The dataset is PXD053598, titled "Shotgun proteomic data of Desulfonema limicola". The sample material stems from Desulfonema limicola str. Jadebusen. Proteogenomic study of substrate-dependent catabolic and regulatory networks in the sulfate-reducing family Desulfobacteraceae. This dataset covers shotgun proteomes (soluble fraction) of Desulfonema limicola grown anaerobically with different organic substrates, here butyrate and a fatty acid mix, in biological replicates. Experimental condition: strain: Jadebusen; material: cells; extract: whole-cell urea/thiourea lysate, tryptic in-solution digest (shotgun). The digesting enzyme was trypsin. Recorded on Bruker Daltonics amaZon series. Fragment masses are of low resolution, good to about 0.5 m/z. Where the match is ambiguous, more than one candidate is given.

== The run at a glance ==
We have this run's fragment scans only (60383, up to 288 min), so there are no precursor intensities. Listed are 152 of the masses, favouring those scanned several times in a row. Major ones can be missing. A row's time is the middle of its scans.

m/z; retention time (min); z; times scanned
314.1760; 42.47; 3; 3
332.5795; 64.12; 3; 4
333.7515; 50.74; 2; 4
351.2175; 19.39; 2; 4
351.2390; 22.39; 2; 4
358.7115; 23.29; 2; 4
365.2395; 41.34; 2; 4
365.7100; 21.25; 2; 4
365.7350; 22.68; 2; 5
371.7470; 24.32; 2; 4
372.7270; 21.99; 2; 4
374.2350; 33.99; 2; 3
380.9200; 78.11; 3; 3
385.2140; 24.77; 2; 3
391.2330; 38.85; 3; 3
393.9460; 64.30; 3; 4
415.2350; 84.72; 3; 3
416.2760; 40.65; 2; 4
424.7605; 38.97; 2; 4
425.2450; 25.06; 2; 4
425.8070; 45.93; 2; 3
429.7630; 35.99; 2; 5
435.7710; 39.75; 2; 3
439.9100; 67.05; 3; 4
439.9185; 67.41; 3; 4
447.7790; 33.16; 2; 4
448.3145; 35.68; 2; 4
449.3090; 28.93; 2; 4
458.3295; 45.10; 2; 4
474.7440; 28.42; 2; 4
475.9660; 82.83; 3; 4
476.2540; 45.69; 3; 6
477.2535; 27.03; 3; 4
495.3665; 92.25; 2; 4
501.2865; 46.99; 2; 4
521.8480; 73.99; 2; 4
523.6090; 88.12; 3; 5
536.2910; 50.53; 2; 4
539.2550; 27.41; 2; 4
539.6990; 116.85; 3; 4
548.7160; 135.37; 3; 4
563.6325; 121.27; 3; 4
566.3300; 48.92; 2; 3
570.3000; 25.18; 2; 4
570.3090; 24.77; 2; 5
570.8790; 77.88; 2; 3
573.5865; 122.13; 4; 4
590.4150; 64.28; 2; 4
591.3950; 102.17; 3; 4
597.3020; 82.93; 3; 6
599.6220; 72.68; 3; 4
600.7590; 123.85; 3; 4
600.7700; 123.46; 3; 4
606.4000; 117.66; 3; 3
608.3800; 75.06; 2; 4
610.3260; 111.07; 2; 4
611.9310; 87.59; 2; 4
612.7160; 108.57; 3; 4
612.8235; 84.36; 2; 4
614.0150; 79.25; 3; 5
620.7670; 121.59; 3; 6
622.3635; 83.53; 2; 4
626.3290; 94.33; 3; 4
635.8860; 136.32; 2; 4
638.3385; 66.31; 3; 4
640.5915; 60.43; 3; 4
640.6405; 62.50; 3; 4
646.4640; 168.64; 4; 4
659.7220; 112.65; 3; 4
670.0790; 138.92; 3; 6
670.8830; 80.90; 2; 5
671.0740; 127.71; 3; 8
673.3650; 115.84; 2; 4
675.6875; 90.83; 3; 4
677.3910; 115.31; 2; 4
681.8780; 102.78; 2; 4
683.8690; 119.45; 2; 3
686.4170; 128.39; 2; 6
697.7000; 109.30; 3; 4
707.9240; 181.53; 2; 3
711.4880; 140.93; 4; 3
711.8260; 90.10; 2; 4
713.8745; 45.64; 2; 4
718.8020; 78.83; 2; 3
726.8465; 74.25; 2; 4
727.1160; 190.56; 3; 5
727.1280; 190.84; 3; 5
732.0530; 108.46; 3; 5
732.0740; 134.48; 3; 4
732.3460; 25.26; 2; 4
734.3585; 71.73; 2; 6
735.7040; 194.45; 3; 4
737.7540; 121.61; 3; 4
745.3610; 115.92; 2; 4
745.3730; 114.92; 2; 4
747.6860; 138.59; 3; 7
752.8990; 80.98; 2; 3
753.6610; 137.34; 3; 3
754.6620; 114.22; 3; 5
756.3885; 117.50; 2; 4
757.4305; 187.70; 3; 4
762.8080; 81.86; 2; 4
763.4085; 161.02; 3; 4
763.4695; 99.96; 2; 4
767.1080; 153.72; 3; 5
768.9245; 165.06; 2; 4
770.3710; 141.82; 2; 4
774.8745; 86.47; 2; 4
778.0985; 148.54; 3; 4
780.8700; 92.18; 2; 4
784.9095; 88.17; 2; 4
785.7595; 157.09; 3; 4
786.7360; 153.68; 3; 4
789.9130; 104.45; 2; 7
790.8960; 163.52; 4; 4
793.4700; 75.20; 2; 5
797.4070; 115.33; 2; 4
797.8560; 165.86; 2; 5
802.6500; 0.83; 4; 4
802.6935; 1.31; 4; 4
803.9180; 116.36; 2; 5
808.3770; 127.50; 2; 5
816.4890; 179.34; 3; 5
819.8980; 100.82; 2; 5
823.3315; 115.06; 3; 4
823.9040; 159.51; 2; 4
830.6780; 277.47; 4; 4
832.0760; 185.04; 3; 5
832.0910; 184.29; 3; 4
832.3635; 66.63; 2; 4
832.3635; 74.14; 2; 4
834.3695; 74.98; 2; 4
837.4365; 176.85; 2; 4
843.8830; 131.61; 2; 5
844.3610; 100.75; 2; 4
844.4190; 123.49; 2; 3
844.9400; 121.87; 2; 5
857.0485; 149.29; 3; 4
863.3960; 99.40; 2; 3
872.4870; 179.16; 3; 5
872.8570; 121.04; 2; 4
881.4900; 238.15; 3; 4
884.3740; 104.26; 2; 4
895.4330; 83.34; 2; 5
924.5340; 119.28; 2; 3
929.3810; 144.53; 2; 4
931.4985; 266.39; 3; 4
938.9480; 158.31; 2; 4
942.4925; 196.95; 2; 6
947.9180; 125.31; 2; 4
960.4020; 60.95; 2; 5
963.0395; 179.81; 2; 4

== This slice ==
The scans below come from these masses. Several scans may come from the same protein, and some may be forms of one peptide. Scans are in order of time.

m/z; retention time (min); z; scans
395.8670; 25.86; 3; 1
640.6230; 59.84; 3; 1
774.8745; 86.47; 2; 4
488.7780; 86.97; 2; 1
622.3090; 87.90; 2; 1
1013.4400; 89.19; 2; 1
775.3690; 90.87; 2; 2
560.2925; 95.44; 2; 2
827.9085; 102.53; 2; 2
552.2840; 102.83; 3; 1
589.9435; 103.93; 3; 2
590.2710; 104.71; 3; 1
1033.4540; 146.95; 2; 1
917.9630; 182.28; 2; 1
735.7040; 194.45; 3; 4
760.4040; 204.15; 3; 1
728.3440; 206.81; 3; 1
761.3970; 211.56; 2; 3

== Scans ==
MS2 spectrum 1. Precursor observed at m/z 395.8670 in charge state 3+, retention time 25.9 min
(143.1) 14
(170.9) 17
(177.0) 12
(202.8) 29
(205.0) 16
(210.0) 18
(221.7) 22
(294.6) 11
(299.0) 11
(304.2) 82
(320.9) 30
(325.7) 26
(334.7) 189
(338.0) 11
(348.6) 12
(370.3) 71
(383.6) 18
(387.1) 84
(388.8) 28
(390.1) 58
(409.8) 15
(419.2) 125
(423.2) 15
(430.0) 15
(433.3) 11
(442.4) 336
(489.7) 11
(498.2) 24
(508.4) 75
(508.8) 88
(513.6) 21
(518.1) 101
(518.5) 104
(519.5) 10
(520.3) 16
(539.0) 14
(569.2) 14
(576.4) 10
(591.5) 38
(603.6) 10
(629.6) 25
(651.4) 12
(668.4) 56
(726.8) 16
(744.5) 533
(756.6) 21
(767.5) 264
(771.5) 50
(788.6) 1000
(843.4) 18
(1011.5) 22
Matched peaks:
  221.7 b4²⁺
  304.2 y2
  325.7 b6-H2O²⁺
  334.7 b6²⁺
  390.1 precursor-H2O³⁺
  419.2 y3
  442.4 b4
  508.4 y8²⁺
  518.5 y4
  519.5 y4 iso1
  668.4 b6
  744.5 y6
  767.5 b7
  1011.5 b9
Best candidate: AVRDPEVDER (99%)
From: Adenylylsulfate reductase, subunit alpha (aprA, A0A975GFM6)

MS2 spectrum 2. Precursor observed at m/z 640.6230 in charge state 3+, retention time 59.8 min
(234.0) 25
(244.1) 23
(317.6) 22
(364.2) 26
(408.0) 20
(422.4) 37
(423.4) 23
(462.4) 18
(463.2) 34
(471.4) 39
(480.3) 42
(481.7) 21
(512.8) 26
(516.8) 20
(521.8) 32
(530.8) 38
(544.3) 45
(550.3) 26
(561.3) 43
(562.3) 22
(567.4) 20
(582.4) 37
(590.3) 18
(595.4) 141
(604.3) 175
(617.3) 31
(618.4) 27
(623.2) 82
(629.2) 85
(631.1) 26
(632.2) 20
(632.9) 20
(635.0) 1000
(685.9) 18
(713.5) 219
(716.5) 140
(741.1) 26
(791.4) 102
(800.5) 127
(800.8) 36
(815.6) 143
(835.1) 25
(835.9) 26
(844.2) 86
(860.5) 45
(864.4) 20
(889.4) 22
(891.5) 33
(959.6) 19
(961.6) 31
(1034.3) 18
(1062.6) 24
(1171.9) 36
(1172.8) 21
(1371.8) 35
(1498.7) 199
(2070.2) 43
Matched peaks:
  234.0 y2
  422.4 y4
  471.4 b10-H2O²⁺
  480.3 b10²⁺
  521.8 b11-H2O²⁺
  530.8 b11²⁺
  550.3 y5
  595.4 b12-H2O²⁺
  604.3 b12²⁺
  617.3 y17³⁺
  635.0 precursor-H2O³⁺
  713.5 y6
  791.4 b15-H2O²⁺
  800.5 b15²⁺
  835.1 b16-H2O²⁺
  844.2 b16²⁺
  860.5 y7
  959.6 b10
  961.6 y8
  1498.7 b14
Best candidate: ATHEYGAGTATFYQTSSK (99%)
From: Adenylylsulfate reductase, subunit alpha (aprA, A0A975GFM6)

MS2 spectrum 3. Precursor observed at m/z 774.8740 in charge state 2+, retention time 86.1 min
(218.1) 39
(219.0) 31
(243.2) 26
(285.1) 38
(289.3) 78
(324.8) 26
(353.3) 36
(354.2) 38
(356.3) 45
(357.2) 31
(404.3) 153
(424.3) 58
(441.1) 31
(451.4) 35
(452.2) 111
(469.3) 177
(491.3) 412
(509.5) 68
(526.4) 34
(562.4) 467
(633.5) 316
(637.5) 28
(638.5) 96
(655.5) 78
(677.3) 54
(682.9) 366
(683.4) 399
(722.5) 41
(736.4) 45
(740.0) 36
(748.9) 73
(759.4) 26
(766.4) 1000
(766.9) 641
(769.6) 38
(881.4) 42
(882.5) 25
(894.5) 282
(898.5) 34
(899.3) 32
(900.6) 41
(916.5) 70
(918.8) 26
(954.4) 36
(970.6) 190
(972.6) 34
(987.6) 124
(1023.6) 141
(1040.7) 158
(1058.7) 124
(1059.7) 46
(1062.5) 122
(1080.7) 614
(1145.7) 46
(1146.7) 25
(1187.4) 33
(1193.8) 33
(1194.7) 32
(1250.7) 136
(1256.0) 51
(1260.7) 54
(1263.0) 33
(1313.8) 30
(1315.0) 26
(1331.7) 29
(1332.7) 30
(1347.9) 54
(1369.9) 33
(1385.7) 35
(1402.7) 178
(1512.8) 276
Matched peaks:
  289.3 y3
  356.3 b4
  404.3 y4
  451.4 b5-H2O
  452.2 b5-NH3
  469.3 b5
  491.3 y5
  509.5 b6-NH3
  526.4 b6
  562.4 y6
  633.5 y7
  637.5 b7-H2O
  638.5 b7-NH3
  655.5 b7
  682.9 y14²⁺
  769.6 b8
  894.5 y9
  898.5 b9-H2O
  916.5 b9
  970.6 b10-NH3
  987.6 b10
  1023.6 y10
  1040.7 b11-H2O
  1058.7 b11
  1059.7 b11 iso1
  1080.7 y11
  1145.7 b12
  1146.7 b12 iso1
  1193.8 y12
  1250.7 y13
  1260.7 b13
  1313.8 b14-H2O
  1331.7 b14
  1332.7 b14 iso1
  1385.7 b15-NH3
  1402.7 b15
Best candidate: ALNGLGENFAASDAAK (99%)
From: Adenylylsulfate reductase, subunit alpha (aprA, A0A975GFM6)

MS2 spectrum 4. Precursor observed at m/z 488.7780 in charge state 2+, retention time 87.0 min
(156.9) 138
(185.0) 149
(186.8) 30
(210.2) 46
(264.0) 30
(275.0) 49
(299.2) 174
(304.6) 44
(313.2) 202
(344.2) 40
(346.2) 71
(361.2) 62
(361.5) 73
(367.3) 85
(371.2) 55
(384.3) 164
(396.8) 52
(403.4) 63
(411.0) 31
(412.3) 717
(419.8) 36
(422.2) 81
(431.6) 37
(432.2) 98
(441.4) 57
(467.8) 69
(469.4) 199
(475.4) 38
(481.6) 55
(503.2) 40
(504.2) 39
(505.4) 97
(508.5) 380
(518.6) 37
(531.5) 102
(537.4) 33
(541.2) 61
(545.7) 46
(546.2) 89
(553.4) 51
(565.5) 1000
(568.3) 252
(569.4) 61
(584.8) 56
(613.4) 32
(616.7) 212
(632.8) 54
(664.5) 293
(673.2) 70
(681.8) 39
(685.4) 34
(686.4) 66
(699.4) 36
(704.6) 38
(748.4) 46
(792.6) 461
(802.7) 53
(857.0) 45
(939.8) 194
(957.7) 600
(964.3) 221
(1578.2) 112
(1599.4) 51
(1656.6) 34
Matched peaks:
  185.0 b2
  313.2 b4
  344.2 y3-NH3
  361.5 y3
  384.3 a5
  396.8 y8²⁺
  412.3 b5
  432.2 y9²⁺
  441.4 a6
  469.4 b6
  508.5 y4
  565.5 y5
  616.7 b7
  664.5 y6
  685.4 b8-H2O
  792.6 y8
  802.7 b9
Best candidate: IAGAVGFSVR (99%)
From: Adenylylsulfate reductase, subunit alpha (aprA, A0A975GFM6)

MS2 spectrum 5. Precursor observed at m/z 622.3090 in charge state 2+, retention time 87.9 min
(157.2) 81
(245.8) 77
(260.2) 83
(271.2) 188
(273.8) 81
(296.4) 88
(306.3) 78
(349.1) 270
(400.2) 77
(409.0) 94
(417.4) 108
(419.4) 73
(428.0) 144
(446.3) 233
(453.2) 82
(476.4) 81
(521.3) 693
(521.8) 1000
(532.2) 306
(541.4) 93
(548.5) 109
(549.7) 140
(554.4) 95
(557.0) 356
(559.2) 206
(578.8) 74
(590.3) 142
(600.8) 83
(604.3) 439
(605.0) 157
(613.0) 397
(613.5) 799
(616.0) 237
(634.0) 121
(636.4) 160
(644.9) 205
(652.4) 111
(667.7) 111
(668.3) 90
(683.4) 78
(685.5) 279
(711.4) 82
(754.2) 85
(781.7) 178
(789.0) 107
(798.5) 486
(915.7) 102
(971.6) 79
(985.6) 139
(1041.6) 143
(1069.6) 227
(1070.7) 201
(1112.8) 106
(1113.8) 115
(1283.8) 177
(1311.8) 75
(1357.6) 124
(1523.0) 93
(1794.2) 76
Matched peaks:
  157.2 y1-H2O
  306.3 y2
  400.2 y6²⁺
  419.4 y3
  446.3 b5
  521.3 y9²⁺
  541.4 b6-H2O
  548.5 y4
  557.0 y10²⁺
  559.2 b6
  613.5 precursor-H2O²⁺
  668.3 y5-NH3 or a7
  685.5 y5
  798.5 y6
  1041.6 y9
  1069.6 b10
  1112.8 y10
Best candidate: MAAGDLHELMR (99%)
From: Adenylylsulfate reductase, subunit alpha (aprA, A0A975GFM6)

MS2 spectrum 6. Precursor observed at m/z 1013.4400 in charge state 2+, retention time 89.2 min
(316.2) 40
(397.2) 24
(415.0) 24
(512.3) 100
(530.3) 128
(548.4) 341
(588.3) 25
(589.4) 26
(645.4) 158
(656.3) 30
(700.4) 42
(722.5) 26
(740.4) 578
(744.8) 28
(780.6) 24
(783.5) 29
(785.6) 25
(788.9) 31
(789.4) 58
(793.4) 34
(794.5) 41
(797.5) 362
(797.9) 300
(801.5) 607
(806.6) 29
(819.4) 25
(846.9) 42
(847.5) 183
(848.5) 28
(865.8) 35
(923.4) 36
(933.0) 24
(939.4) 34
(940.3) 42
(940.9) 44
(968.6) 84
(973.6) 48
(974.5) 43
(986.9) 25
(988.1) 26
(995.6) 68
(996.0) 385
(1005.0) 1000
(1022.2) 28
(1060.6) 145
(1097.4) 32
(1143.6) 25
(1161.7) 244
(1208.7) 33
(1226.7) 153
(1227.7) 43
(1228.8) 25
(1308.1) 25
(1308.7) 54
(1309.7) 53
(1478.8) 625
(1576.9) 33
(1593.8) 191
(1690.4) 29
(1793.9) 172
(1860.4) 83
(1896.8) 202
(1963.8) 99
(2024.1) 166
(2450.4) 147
Matched peaks:
  316.2 b3-H2O
  530.3 b5-H2O
  548.4 b5
  645.4 y6
  700.4 b7-H2O
  783.5 y8-H2O
  797.5 y16²⁺
  801.5 y8
  846.9 y17²⁺
  973.6 y10
  1060.6 y11
  1143.6 y12-H2O
  1161.7 y12
  1208.7 b12-NH3
  1308.7 y13
  1309.7 y13 iso1
  1478.8 y15
  1576.9 y16-NH3
  1593.8 y16
  1793.9 y18
Best candidate: MTTVN(deam)GLFTSGDGVGC(cam)SGHK (99%)
From: Adenylylsulfate reductase, subunit alpha (aprA, A0A975GFM6)

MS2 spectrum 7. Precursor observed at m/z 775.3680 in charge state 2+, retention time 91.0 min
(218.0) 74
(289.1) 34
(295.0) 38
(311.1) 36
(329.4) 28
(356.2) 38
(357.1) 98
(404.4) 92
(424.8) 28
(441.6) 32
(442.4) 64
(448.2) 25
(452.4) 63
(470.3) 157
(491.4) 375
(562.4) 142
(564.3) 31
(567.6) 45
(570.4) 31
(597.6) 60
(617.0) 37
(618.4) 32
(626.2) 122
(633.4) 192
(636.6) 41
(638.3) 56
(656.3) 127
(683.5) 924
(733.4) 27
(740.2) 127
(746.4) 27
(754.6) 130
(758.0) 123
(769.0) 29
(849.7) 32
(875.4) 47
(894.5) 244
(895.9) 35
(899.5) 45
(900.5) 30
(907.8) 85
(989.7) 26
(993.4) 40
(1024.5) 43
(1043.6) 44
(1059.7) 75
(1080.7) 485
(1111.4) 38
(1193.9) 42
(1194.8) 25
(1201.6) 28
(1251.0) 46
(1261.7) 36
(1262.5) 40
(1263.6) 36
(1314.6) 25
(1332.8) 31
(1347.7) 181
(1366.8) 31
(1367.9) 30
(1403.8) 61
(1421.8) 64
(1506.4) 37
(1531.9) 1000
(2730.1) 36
Against scan 3, this peptide measures about 0.99 Da heavier. The peaks in common include that scan's y4, y5, y6, y7, y9, y11, y12 and y13.
Matched peaks:
  289.1 y3
  329.4 a4
  357.1 b4
  404.4 y4
  442.4 a5
  452.4 b5-H2O
  470.3 b5
  491.4 y5
  562.4 y6
  597.6 y12²⁺
  617.0 y13-H2O²⁺
  626.2 y13²⁺
  633.4 y7
  638.3 b7-H2O
  656.3 b7
  683.5 y14²⁺
  740.2 y15²⁺
  894.5 y9
  899.5 b9-H2O
  1059.7 b11
  1080.7 y11
  1193.9 y12
  1194.8 y12 iso1
  1251.0 y13
  1261.7 b13
  1314.6 b14-H2O
  1332.8 b14
  1347.7 y14-H2O
  1403.8 b15
Best candidate: ALN(deam)GLGENFAASDAAK (95%)
From: Adenylylsulfate reductase, subunit alpha (aprA, A0A975GFM6)

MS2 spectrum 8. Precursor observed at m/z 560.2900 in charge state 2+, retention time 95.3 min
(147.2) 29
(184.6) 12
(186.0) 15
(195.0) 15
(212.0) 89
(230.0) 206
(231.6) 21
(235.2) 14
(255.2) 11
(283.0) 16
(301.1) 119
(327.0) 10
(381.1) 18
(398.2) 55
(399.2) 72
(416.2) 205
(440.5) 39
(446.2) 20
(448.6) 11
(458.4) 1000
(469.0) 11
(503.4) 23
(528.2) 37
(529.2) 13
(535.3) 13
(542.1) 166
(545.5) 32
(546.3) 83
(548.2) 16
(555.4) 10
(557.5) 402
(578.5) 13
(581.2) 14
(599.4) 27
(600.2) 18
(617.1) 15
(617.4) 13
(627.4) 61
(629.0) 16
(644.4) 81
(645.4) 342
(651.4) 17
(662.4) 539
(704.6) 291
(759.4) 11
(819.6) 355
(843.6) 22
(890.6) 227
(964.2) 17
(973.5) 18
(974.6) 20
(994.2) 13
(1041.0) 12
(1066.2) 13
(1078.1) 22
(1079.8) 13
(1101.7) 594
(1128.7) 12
Matched peaks:
  147.2 y1
  212.0 b2-H2O
  230.0 b2
  301.1 b3
  398.2 b4-H2O
  399.2 b4-NH3
  416.2 b4
  440.5 y4-H2O
  458.4 y4
  546.3 b5-NH3
  557.5 y5
  644.4 b6-H2O
  645.4 b6-NH3
  662.4 b6
  704.6 y6
  819.6 y7
  843.6 b8-NH3
  890.6 y8
Best candidate: DNADFVPTLK (99%)
From: Adenylylsulfate reductase, subunit alpha (aprA, A0A975GFM6)

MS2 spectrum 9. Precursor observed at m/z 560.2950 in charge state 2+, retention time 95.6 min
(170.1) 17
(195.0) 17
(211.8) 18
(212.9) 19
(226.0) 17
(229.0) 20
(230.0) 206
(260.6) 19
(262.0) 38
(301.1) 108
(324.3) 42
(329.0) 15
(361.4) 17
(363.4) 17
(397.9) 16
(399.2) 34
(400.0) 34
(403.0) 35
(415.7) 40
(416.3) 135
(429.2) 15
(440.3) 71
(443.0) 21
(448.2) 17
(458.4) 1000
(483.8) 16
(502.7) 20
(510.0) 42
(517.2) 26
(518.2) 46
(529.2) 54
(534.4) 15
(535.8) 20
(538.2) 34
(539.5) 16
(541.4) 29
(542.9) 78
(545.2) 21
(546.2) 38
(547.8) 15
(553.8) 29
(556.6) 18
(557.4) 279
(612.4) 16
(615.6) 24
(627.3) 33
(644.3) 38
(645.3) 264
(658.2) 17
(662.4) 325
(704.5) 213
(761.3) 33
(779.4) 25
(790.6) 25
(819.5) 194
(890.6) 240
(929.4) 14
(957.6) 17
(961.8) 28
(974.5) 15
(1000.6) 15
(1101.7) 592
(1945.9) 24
The same precursor as scan 8 and at about the same time. Recurring here: scan 8's b3, b4, b6, y4, y5, y6, y7 and y8.
Matched peaks:
  230.0 b2
  301.1 b3
  361.4 y3
  399.2 b4-NH3
  416.3 b4
  440.3 y4-H2O
  458.4 y4
  545.2 b5-H2O
  546.2 b5-NH3
  557.4 y5
  644.3 b6-H2O
  645.3 b6-NH3
  662.4 b6
  704.5 y6
  819.5 y7
  890.6 y8
Best candidate: DNADFVPTLK (99%)
From: Adenylylsulfate reductase, subunit alpha (aprA, A0A975GFM6)

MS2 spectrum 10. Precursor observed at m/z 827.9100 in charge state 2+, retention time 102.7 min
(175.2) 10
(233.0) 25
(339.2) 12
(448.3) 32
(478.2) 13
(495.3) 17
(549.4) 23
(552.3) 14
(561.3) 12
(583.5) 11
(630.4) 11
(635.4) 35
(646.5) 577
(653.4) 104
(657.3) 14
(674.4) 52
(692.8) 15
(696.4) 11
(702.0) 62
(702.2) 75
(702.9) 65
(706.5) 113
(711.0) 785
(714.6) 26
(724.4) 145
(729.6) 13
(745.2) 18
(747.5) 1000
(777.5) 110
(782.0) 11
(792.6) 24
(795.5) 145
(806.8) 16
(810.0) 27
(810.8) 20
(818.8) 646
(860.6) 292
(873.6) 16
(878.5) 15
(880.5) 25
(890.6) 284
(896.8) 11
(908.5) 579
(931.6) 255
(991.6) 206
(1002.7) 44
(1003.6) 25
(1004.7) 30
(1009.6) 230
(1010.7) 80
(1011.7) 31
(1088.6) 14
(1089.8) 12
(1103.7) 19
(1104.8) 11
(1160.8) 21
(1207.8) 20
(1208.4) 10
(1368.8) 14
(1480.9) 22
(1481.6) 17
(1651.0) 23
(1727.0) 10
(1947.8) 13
Matched peaks:
  175.2 y1
  448.3 y3
  495.3 b4
  549.4 y4
  552.3 b5
  635.4 b6-H2O
  646.5 y5
  653.4 b6
  702.0 y13-H2O²⁺
  706.5 b7-H2O
  711.0 y13²⁺
  724.4 b7
  747.5 y6
  777.5 b8-H2O
  795.5 b8
  818.8 precursor-H2O²⁺
  860.6 y7
  880.5 a9
  890.6 b9-H2O
  908.5 b9
  931.6 y8
  991.6 b10-H2O
  1002.7 y9
  1003.6 y9 iso1
  1009.6 b10
  1010.7 b10 iso1
  1088.6 b11-H2O
  1089.8 b11-H2O iso1
  1160.8 y11
  1207.8 b12
  1480.9 b14
Best candidate: YAPYGTAAITPTC(cam)LR (99%)
From: Adenylylsulfate reductase, subunit alpha (aprA, A0A975GFM6)

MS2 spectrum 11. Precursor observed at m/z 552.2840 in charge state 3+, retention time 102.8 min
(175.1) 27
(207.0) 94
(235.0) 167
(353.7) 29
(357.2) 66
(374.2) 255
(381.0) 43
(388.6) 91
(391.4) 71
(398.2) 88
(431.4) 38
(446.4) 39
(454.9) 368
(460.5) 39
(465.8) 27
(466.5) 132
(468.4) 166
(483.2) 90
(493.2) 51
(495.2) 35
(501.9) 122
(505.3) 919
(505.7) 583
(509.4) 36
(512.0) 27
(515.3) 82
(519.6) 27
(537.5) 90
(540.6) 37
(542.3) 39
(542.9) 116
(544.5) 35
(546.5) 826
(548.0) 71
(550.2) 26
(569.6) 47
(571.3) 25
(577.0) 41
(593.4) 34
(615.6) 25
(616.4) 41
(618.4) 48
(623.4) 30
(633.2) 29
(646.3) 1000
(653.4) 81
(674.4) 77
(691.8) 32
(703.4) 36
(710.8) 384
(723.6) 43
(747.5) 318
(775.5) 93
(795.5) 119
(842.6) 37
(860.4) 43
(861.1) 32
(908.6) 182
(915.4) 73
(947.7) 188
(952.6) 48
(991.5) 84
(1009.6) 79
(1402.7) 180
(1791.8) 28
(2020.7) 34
The same neutral mass as scan 10, at another charge and at about the same time. Shared peaks include scan 10's b8, b9, b10, y1, y5, y6, y7 and y13²⁺.
Matched peaks:
  175.1 y1
  207.0 a2
  235.0 b2
  353.7 b7-H2O²⁺
  374.2 y6²⁺
  398.2 b8²⁺
  454.9 b9²⁺
  466.5 y8²⁺
  495.2 b4
  501.9 y9²⁺
  505.3 b10²⁺
  546.5 precursor-H2O³⁺
  646.3 y5
  653.4 b6
  710.8 y13²⁺
  747.5 y6
  795.5 b8
  842.6 y7-H2O
  860.4 y7
  908.6 b9
  991.5 b10-H2O
  1009.6 b10
  1402.7 y13-H2O
Best candidate: YAPYGTAAITPTC(cam)LR (99%)
From: Adenylylsulfate reductase, subunit alpha (aprA, A0A975GFM6)

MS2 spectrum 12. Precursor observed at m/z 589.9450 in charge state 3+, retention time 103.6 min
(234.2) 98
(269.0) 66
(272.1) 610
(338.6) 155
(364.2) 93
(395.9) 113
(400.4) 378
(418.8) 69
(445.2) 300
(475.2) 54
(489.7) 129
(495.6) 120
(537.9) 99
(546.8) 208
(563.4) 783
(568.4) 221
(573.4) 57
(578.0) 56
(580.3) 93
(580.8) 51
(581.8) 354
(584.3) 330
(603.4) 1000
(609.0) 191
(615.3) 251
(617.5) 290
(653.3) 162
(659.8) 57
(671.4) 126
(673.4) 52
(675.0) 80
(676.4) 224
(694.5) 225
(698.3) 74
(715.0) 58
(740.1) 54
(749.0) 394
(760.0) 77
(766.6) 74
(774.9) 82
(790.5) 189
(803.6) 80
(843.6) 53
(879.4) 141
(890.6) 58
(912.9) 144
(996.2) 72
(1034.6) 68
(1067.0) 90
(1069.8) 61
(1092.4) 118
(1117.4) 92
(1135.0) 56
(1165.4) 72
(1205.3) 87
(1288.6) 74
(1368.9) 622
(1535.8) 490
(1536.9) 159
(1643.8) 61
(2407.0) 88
Matched peaks:
  272.1 y2
  338.6 y5²⁺ or b6-H2O²⁺
  364.2 b3
  395.9 y6²⁺ or b8-H2O²⁺
  400.4 y3
  445.2 b4-H2O
  489.7 b10²⁺
  537.9 y10²⁺ or b11-H2O²⁺
  546.8 b11²⁺
  563.4 y4
  584.3 precursor-H2O³⁺
  603.4 b12²⁺
  609.0 y11-H2O²⁺
  653.3 y12²⁺
  676.4 y5
  694.5 b6 or y13-NH3²⁺
  740.1 b14-H2O²⁺
  749.0 b14²⁺
  790.5 y6
  879.4 b9
  1092.4 b11
  1288.6 y12-NH3
  1535.8 y14
  1536.9 y14 iso1
Best candidate: TMMVAC(cam)GGAVNIYQPR (99%)
From: Adenylylsulfate reductase, subunit alpha (aprA, A0A975GFM6)

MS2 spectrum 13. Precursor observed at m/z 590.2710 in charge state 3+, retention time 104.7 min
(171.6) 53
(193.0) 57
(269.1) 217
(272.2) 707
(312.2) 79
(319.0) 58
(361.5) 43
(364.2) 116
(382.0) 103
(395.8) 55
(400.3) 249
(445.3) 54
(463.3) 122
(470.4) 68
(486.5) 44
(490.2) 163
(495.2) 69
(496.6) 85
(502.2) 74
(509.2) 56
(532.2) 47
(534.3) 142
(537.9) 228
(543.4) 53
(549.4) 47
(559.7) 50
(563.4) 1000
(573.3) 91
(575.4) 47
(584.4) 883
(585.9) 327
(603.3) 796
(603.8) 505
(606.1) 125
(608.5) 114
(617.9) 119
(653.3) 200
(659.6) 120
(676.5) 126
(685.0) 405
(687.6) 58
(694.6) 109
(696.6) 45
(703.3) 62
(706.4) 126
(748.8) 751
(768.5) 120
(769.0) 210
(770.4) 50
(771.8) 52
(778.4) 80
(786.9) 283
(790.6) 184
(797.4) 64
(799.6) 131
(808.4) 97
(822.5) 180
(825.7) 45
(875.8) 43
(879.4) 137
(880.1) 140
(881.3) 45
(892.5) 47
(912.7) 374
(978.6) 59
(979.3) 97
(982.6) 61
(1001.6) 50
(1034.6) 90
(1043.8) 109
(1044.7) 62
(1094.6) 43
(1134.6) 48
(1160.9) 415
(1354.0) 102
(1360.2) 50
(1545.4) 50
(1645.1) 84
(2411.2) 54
Matched peaks:
  272.2 y2
  364.2 b3
  400.3 y3
  463.3 b4
  490.2 b10²⁺
  509.2 y9²⁺
  534.3 b5
  537.9 y10²⁺ or b11-H2O²⁺
  563.4 y4
  584.4 precursor-H2O³⁺
  603.3 b12²⁺
  617.9 y11²⁺
  653.3 y12²⁺
  676.5 y5
  685.0 b13²⁺
  748.8 b14²⁺
  768.5 y14²⁺
  790.6 y6
  797.4 b15²⁺
  808.4 b8
  879.4 b9
  978.6 b10
Best candidate: TMMVAC(cam)GGAVNIYQPR at M+1 (90%)
From: Adenylylsulfate reductase, subunit alpha (aprA, A0A975GFM6)

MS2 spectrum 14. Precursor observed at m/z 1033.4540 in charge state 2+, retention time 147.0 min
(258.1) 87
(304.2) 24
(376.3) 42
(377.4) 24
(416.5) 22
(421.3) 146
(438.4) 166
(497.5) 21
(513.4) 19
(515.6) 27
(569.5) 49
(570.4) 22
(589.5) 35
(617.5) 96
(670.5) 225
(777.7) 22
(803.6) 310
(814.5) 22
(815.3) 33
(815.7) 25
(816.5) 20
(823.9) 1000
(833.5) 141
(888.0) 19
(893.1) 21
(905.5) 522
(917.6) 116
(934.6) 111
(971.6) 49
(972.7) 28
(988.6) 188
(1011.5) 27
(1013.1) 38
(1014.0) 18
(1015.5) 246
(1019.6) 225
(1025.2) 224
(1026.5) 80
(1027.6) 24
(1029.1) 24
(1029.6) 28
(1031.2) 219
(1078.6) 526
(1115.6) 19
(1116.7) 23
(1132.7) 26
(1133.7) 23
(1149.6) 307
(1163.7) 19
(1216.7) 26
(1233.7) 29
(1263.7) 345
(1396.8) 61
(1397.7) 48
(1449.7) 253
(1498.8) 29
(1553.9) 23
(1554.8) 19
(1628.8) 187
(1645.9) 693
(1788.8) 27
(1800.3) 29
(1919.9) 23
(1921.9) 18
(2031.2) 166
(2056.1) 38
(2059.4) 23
Matched peaks:
  258.1 b2
  421.3 b3
  438.4 y3
  569.5 y4
  570.4 y4 iso1
  589.5 a5
  617.5 b5
  670.5 y5
  803.6 b6
  814.5 y14-H2O²⁺
  833.5 y6
  917.6 b7
  934.6 y7
  971.6 b8-NH3
  972.7 b8-NH3 iso1
  988.6 b8
  1078.6 y9
  1115.6 b10-NH3
  1132.7 b10
  1133.7 b10 iso1
  1149.6 y10
  1216.7 b11-NH3
  1233.7 b11
  1263.7 y11
  1396.8 b12
  1397.7 b12 iso1
  1449.7 y12
  1628.8 b14
  1645.9 y14
  1788.8 b15
  1919.9 b16
Best candidate: AWYPVWNAGSTYTMC(cam)MK (99%)
From: Adenylylsulfate reductase, subunit alpha (aprA, A0A975GFM6)

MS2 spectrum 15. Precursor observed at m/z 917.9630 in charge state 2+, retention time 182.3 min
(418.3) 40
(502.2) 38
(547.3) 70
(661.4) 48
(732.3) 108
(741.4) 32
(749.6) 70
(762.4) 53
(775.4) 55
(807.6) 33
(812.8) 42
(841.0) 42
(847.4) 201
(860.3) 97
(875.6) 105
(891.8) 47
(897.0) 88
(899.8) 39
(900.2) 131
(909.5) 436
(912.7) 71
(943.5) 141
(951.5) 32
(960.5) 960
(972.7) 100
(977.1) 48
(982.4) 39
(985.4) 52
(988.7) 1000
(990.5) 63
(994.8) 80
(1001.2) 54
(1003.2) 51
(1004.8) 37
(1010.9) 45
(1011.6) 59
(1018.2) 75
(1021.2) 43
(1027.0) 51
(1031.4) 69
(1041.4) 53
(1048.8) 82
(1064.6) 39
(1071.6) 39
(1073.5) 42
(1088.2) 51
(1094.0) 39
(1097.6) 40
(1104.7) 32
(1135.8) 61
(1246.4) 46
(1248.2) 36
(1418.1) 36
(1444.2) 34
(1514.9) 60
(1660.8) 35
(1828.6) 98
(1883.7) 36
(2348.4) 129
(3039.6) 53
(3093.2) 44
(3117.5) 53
Matched peaks:
  418.3 y3
  502.2 b4-H2O
  547.3 y4
  661.4 y5
  732.3 y6
  762.4 b6
  847.4 y7
  875.6 b7
  943.5 y8-NH3
  960.5 y8
  988.7 b8
  1073.5 y9
  1660.8 b14
Best candidate: C(cam)FIVELLLDANEENR (99%)
From: Adenylylsulfate reductase, subunit alpha (aprA, A0A975GFM6)

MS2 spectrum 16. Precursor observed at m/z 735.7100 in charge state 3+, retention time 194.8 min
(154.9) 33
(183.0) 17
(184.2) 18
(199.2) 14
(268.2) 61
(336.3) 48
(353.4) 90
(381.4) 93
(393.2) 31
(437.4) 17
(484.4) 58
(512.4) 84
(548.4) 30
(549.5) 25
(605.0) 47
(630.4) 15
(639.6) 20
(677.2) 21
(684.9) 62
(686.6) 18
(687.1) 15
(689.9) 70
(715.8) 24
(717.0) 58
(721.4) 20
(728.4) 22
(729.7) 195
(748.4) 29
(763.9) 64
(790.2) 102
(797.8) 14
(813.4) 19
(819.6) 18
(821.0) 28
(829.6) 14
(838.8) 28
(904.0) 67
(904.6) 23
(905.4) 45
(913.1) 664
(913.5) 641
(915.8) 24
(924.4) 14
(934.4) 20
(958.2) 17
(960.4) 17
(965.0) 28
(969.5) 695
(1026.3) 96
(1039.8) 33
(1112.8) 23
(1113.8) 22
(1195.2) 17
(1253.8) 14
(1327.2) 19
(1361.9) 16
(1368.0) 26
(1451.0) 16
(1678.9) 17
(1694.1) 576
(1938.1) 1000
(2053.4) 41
Matched peaks:
  268.2 b3
  353.4 a4
  381.4 b4
  484.4 a5
  512.4 b5
  639.6 y12²⁺
  689.9 y13²⁺
  717.0 y20³⁺
  728.4 b7
  729.7 precursor-H2O³⁺
  790.2 y15²⁺
  904.0 y17-H2O²⁺
  913.1 y17²⁺
  969.5 y18²⁺
  1026.3 y19²⁺
  1112.8 b11
  1694.1 y16
  1938.1 y18
Best candidate: GPILMDTVTALATLGETMDKK (90%)
From: Adenylylsulfate reductase, subunit alpha (aprA, A0A975GFM6)

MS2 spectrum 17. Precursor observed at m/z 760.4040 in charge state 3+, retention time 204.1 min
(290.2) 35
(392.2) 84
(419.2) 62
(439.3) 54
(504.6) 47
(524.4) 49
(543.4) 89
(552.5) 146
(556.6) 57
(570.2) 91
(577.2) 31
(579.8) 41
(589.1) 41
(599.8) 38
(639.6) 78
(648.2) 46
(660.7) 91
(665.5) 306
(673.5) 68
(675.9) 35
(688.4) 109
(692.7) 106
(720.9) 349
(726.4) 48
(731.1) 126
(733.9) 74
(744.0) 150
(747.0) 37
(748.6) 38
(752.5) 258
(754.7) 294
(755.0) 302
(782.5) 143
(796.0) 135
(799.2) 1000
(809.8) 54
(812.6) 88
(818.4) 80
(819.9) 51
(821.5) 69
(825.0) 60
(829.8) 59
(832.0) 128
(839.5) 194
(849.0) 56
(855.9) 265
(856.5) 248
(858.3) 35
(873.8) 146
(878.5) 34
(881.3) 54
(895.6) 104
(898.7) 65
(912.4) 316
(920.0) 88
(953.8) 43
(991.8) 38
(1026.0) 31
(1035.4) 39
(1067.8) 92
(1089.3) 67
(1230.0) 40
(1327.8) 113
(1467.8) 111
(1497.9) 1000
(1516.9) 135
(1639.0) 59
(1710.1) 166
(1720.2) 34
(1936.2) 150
Matched peaks:
  439.3 b4-H2O
  552.5 b5-H2O
  665.5 b6-H2O
  692.7 y13²⁺
  720.9 y14²⁺
  754.7 precursor-H2O³⁺
  782.5 b7
  799.2 y16²⁺
  839.5 b8
  912.4 y18²⁺
  953.8 b10
  1026.0 y20²⁺
  1497.9 y15
  1516.9 a16
  1710.1 y17
  1936.2 y19
Best candidate: EVDILIVGGGMAAC(cam)GTAFEIKK (90%)
From: Adenylylsulfate reductase, subunit alpha (aprA, A0A975GFM6)

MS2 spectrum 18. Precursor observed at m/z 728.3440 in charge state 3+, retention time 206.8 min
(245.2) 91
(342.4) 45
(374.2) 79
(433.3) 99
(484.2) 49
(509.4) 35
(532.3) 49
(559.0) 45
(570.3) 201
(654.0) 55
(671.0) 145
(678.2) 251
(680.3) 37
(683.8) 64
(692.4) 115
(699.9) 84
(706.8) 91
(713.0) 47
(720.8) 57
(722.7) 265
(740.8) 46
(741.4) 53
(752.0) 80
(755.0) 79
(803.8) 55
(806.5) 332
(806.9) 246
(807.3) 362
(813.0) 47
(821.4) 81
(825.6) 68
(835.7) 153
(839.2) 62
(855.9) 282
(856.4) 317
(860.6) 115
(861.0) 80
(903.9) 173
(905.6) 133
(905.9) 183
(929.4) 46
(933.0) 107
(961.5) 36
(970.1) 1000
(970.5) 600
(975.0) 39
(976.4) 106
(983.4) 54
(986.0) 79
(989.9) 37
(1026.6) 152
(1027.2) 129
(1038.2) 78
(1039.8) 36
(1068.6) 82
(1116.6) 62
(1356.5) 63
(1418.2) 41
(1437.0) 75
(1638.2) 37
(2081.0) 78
Matched peaks:
  245.2 b2
  374.2 b3
  484.2 y7²⁺
  570.3 y9²⁺
  680.3 y5
  683.8 y11²⁺
  722.7 precursor-H2O³⁺
  740.8 y12²⁺
  806.5 y13²⁺
  855.9 y14²⁺
  905.9 y15²⁺
  970.1 y16²⁺
  1026.6 y17²⁺ or b9-H2O
  1068.6 y8
Best candidate: MLEVVMDLLATMREDC(cam)EK (99%)
From: Adenylylsulfate reductase, subunit alpha (aprA, A0A975GFM6)

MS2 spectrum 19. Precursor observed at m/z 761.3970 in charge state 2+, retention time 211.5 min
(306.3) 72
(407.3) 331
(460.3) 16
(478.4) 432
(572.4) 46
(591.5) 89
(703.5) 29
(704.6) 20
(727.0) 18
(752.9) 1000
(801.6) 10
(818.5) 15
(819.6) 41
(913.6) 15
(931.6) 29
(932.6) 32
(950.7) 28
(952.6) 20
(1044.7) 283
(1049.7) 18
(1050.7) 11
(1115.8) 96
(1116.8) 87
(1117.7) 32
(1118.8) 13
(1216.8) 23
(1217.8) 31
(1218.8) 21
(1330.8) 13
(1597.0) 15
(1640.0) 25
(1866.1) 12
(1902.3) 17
Matched peaks:
  306.3 y2
  407.3 y3
  478.4 y4
  572.4 b5
  591.5 y5
  703.5 b6
  752.9 precursor-H2O²⁺
  818.5 b7
  819.6 y7
  913.6 b8-H2O
  931.6 b8
  932.6 y8-H2O
  950.7 y8
  1044.7 b9
  1049.7 y9
  1050.7 y9 iso1
  1115.8 b10
  1216.8 b11
Best candidate: MLEVVMDLLATMR (99%)
From: Adenylylsulfate reductase, subunit alpha (aprA, A0A975GFM6)

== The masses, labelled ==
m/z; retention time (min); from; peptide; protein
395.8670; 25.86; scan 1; AVRDPEVDER; aprA
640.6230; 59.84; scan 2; ATHEYGAGTATFYQTSSK; aprA
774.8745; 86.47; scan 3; ALNGLGENFAASDAAK; aprA
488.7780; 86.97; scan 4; IAGAVGFSVR; aprA
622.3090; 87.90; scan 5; MAAGDLHELMR; aprA
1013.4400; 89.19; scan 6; MTTVN(deam)GLFTSGDGVGC(cam)SGHK; aprA
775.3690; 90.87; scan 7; ALN(deam)GLGENFAASDAAK; aprA
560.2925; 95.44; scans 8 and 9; DNADFVPTLK; aprA
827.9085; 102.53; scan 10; YAPYGTAAITPTC(cam)LR; aprA
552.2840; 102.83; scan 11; YAPYGTAAITPTC(cam)LR; aprA
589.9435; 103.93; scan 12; TMMVAC(cam)GGAVNIYQPR; aprA
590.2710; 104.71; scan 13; TMMVAC(cam)GGAVNIYQPR at M+1; aprA
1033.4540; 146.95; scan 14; AWYPVWNAGSTYTMC(cam)MK; aprA
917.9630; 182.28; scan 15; C(cam)FIVELLLDANEENR; aprA
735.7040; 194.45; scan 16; GPILMDTVTALATLGETMDKK; aprA
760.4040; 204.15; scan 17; EVDILIVGGGMAAC(cam)GTAFEIKK; aprA
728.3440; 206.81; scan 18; MLEVVMDLLATMREDC(cam)EK; aprA
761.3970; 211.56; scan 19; MLEVVMDLLATMR; aprA

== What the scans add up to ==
- Scans 1, 2, 3, 4, 5, 6, 7, 8, 9, 10, 11, 12, 13, 14, 15, 16, 17, 18 and 19: 15 peptides of Adenylylsulfate reductase, subunit alpha (aprA, A0A975GFM6). These scans cover residues 13-44, 185-209, 220-235, 244-260, 295-310, 316-330, 343-363, 444-463, 485-494 and 540-586 of its 657 residues.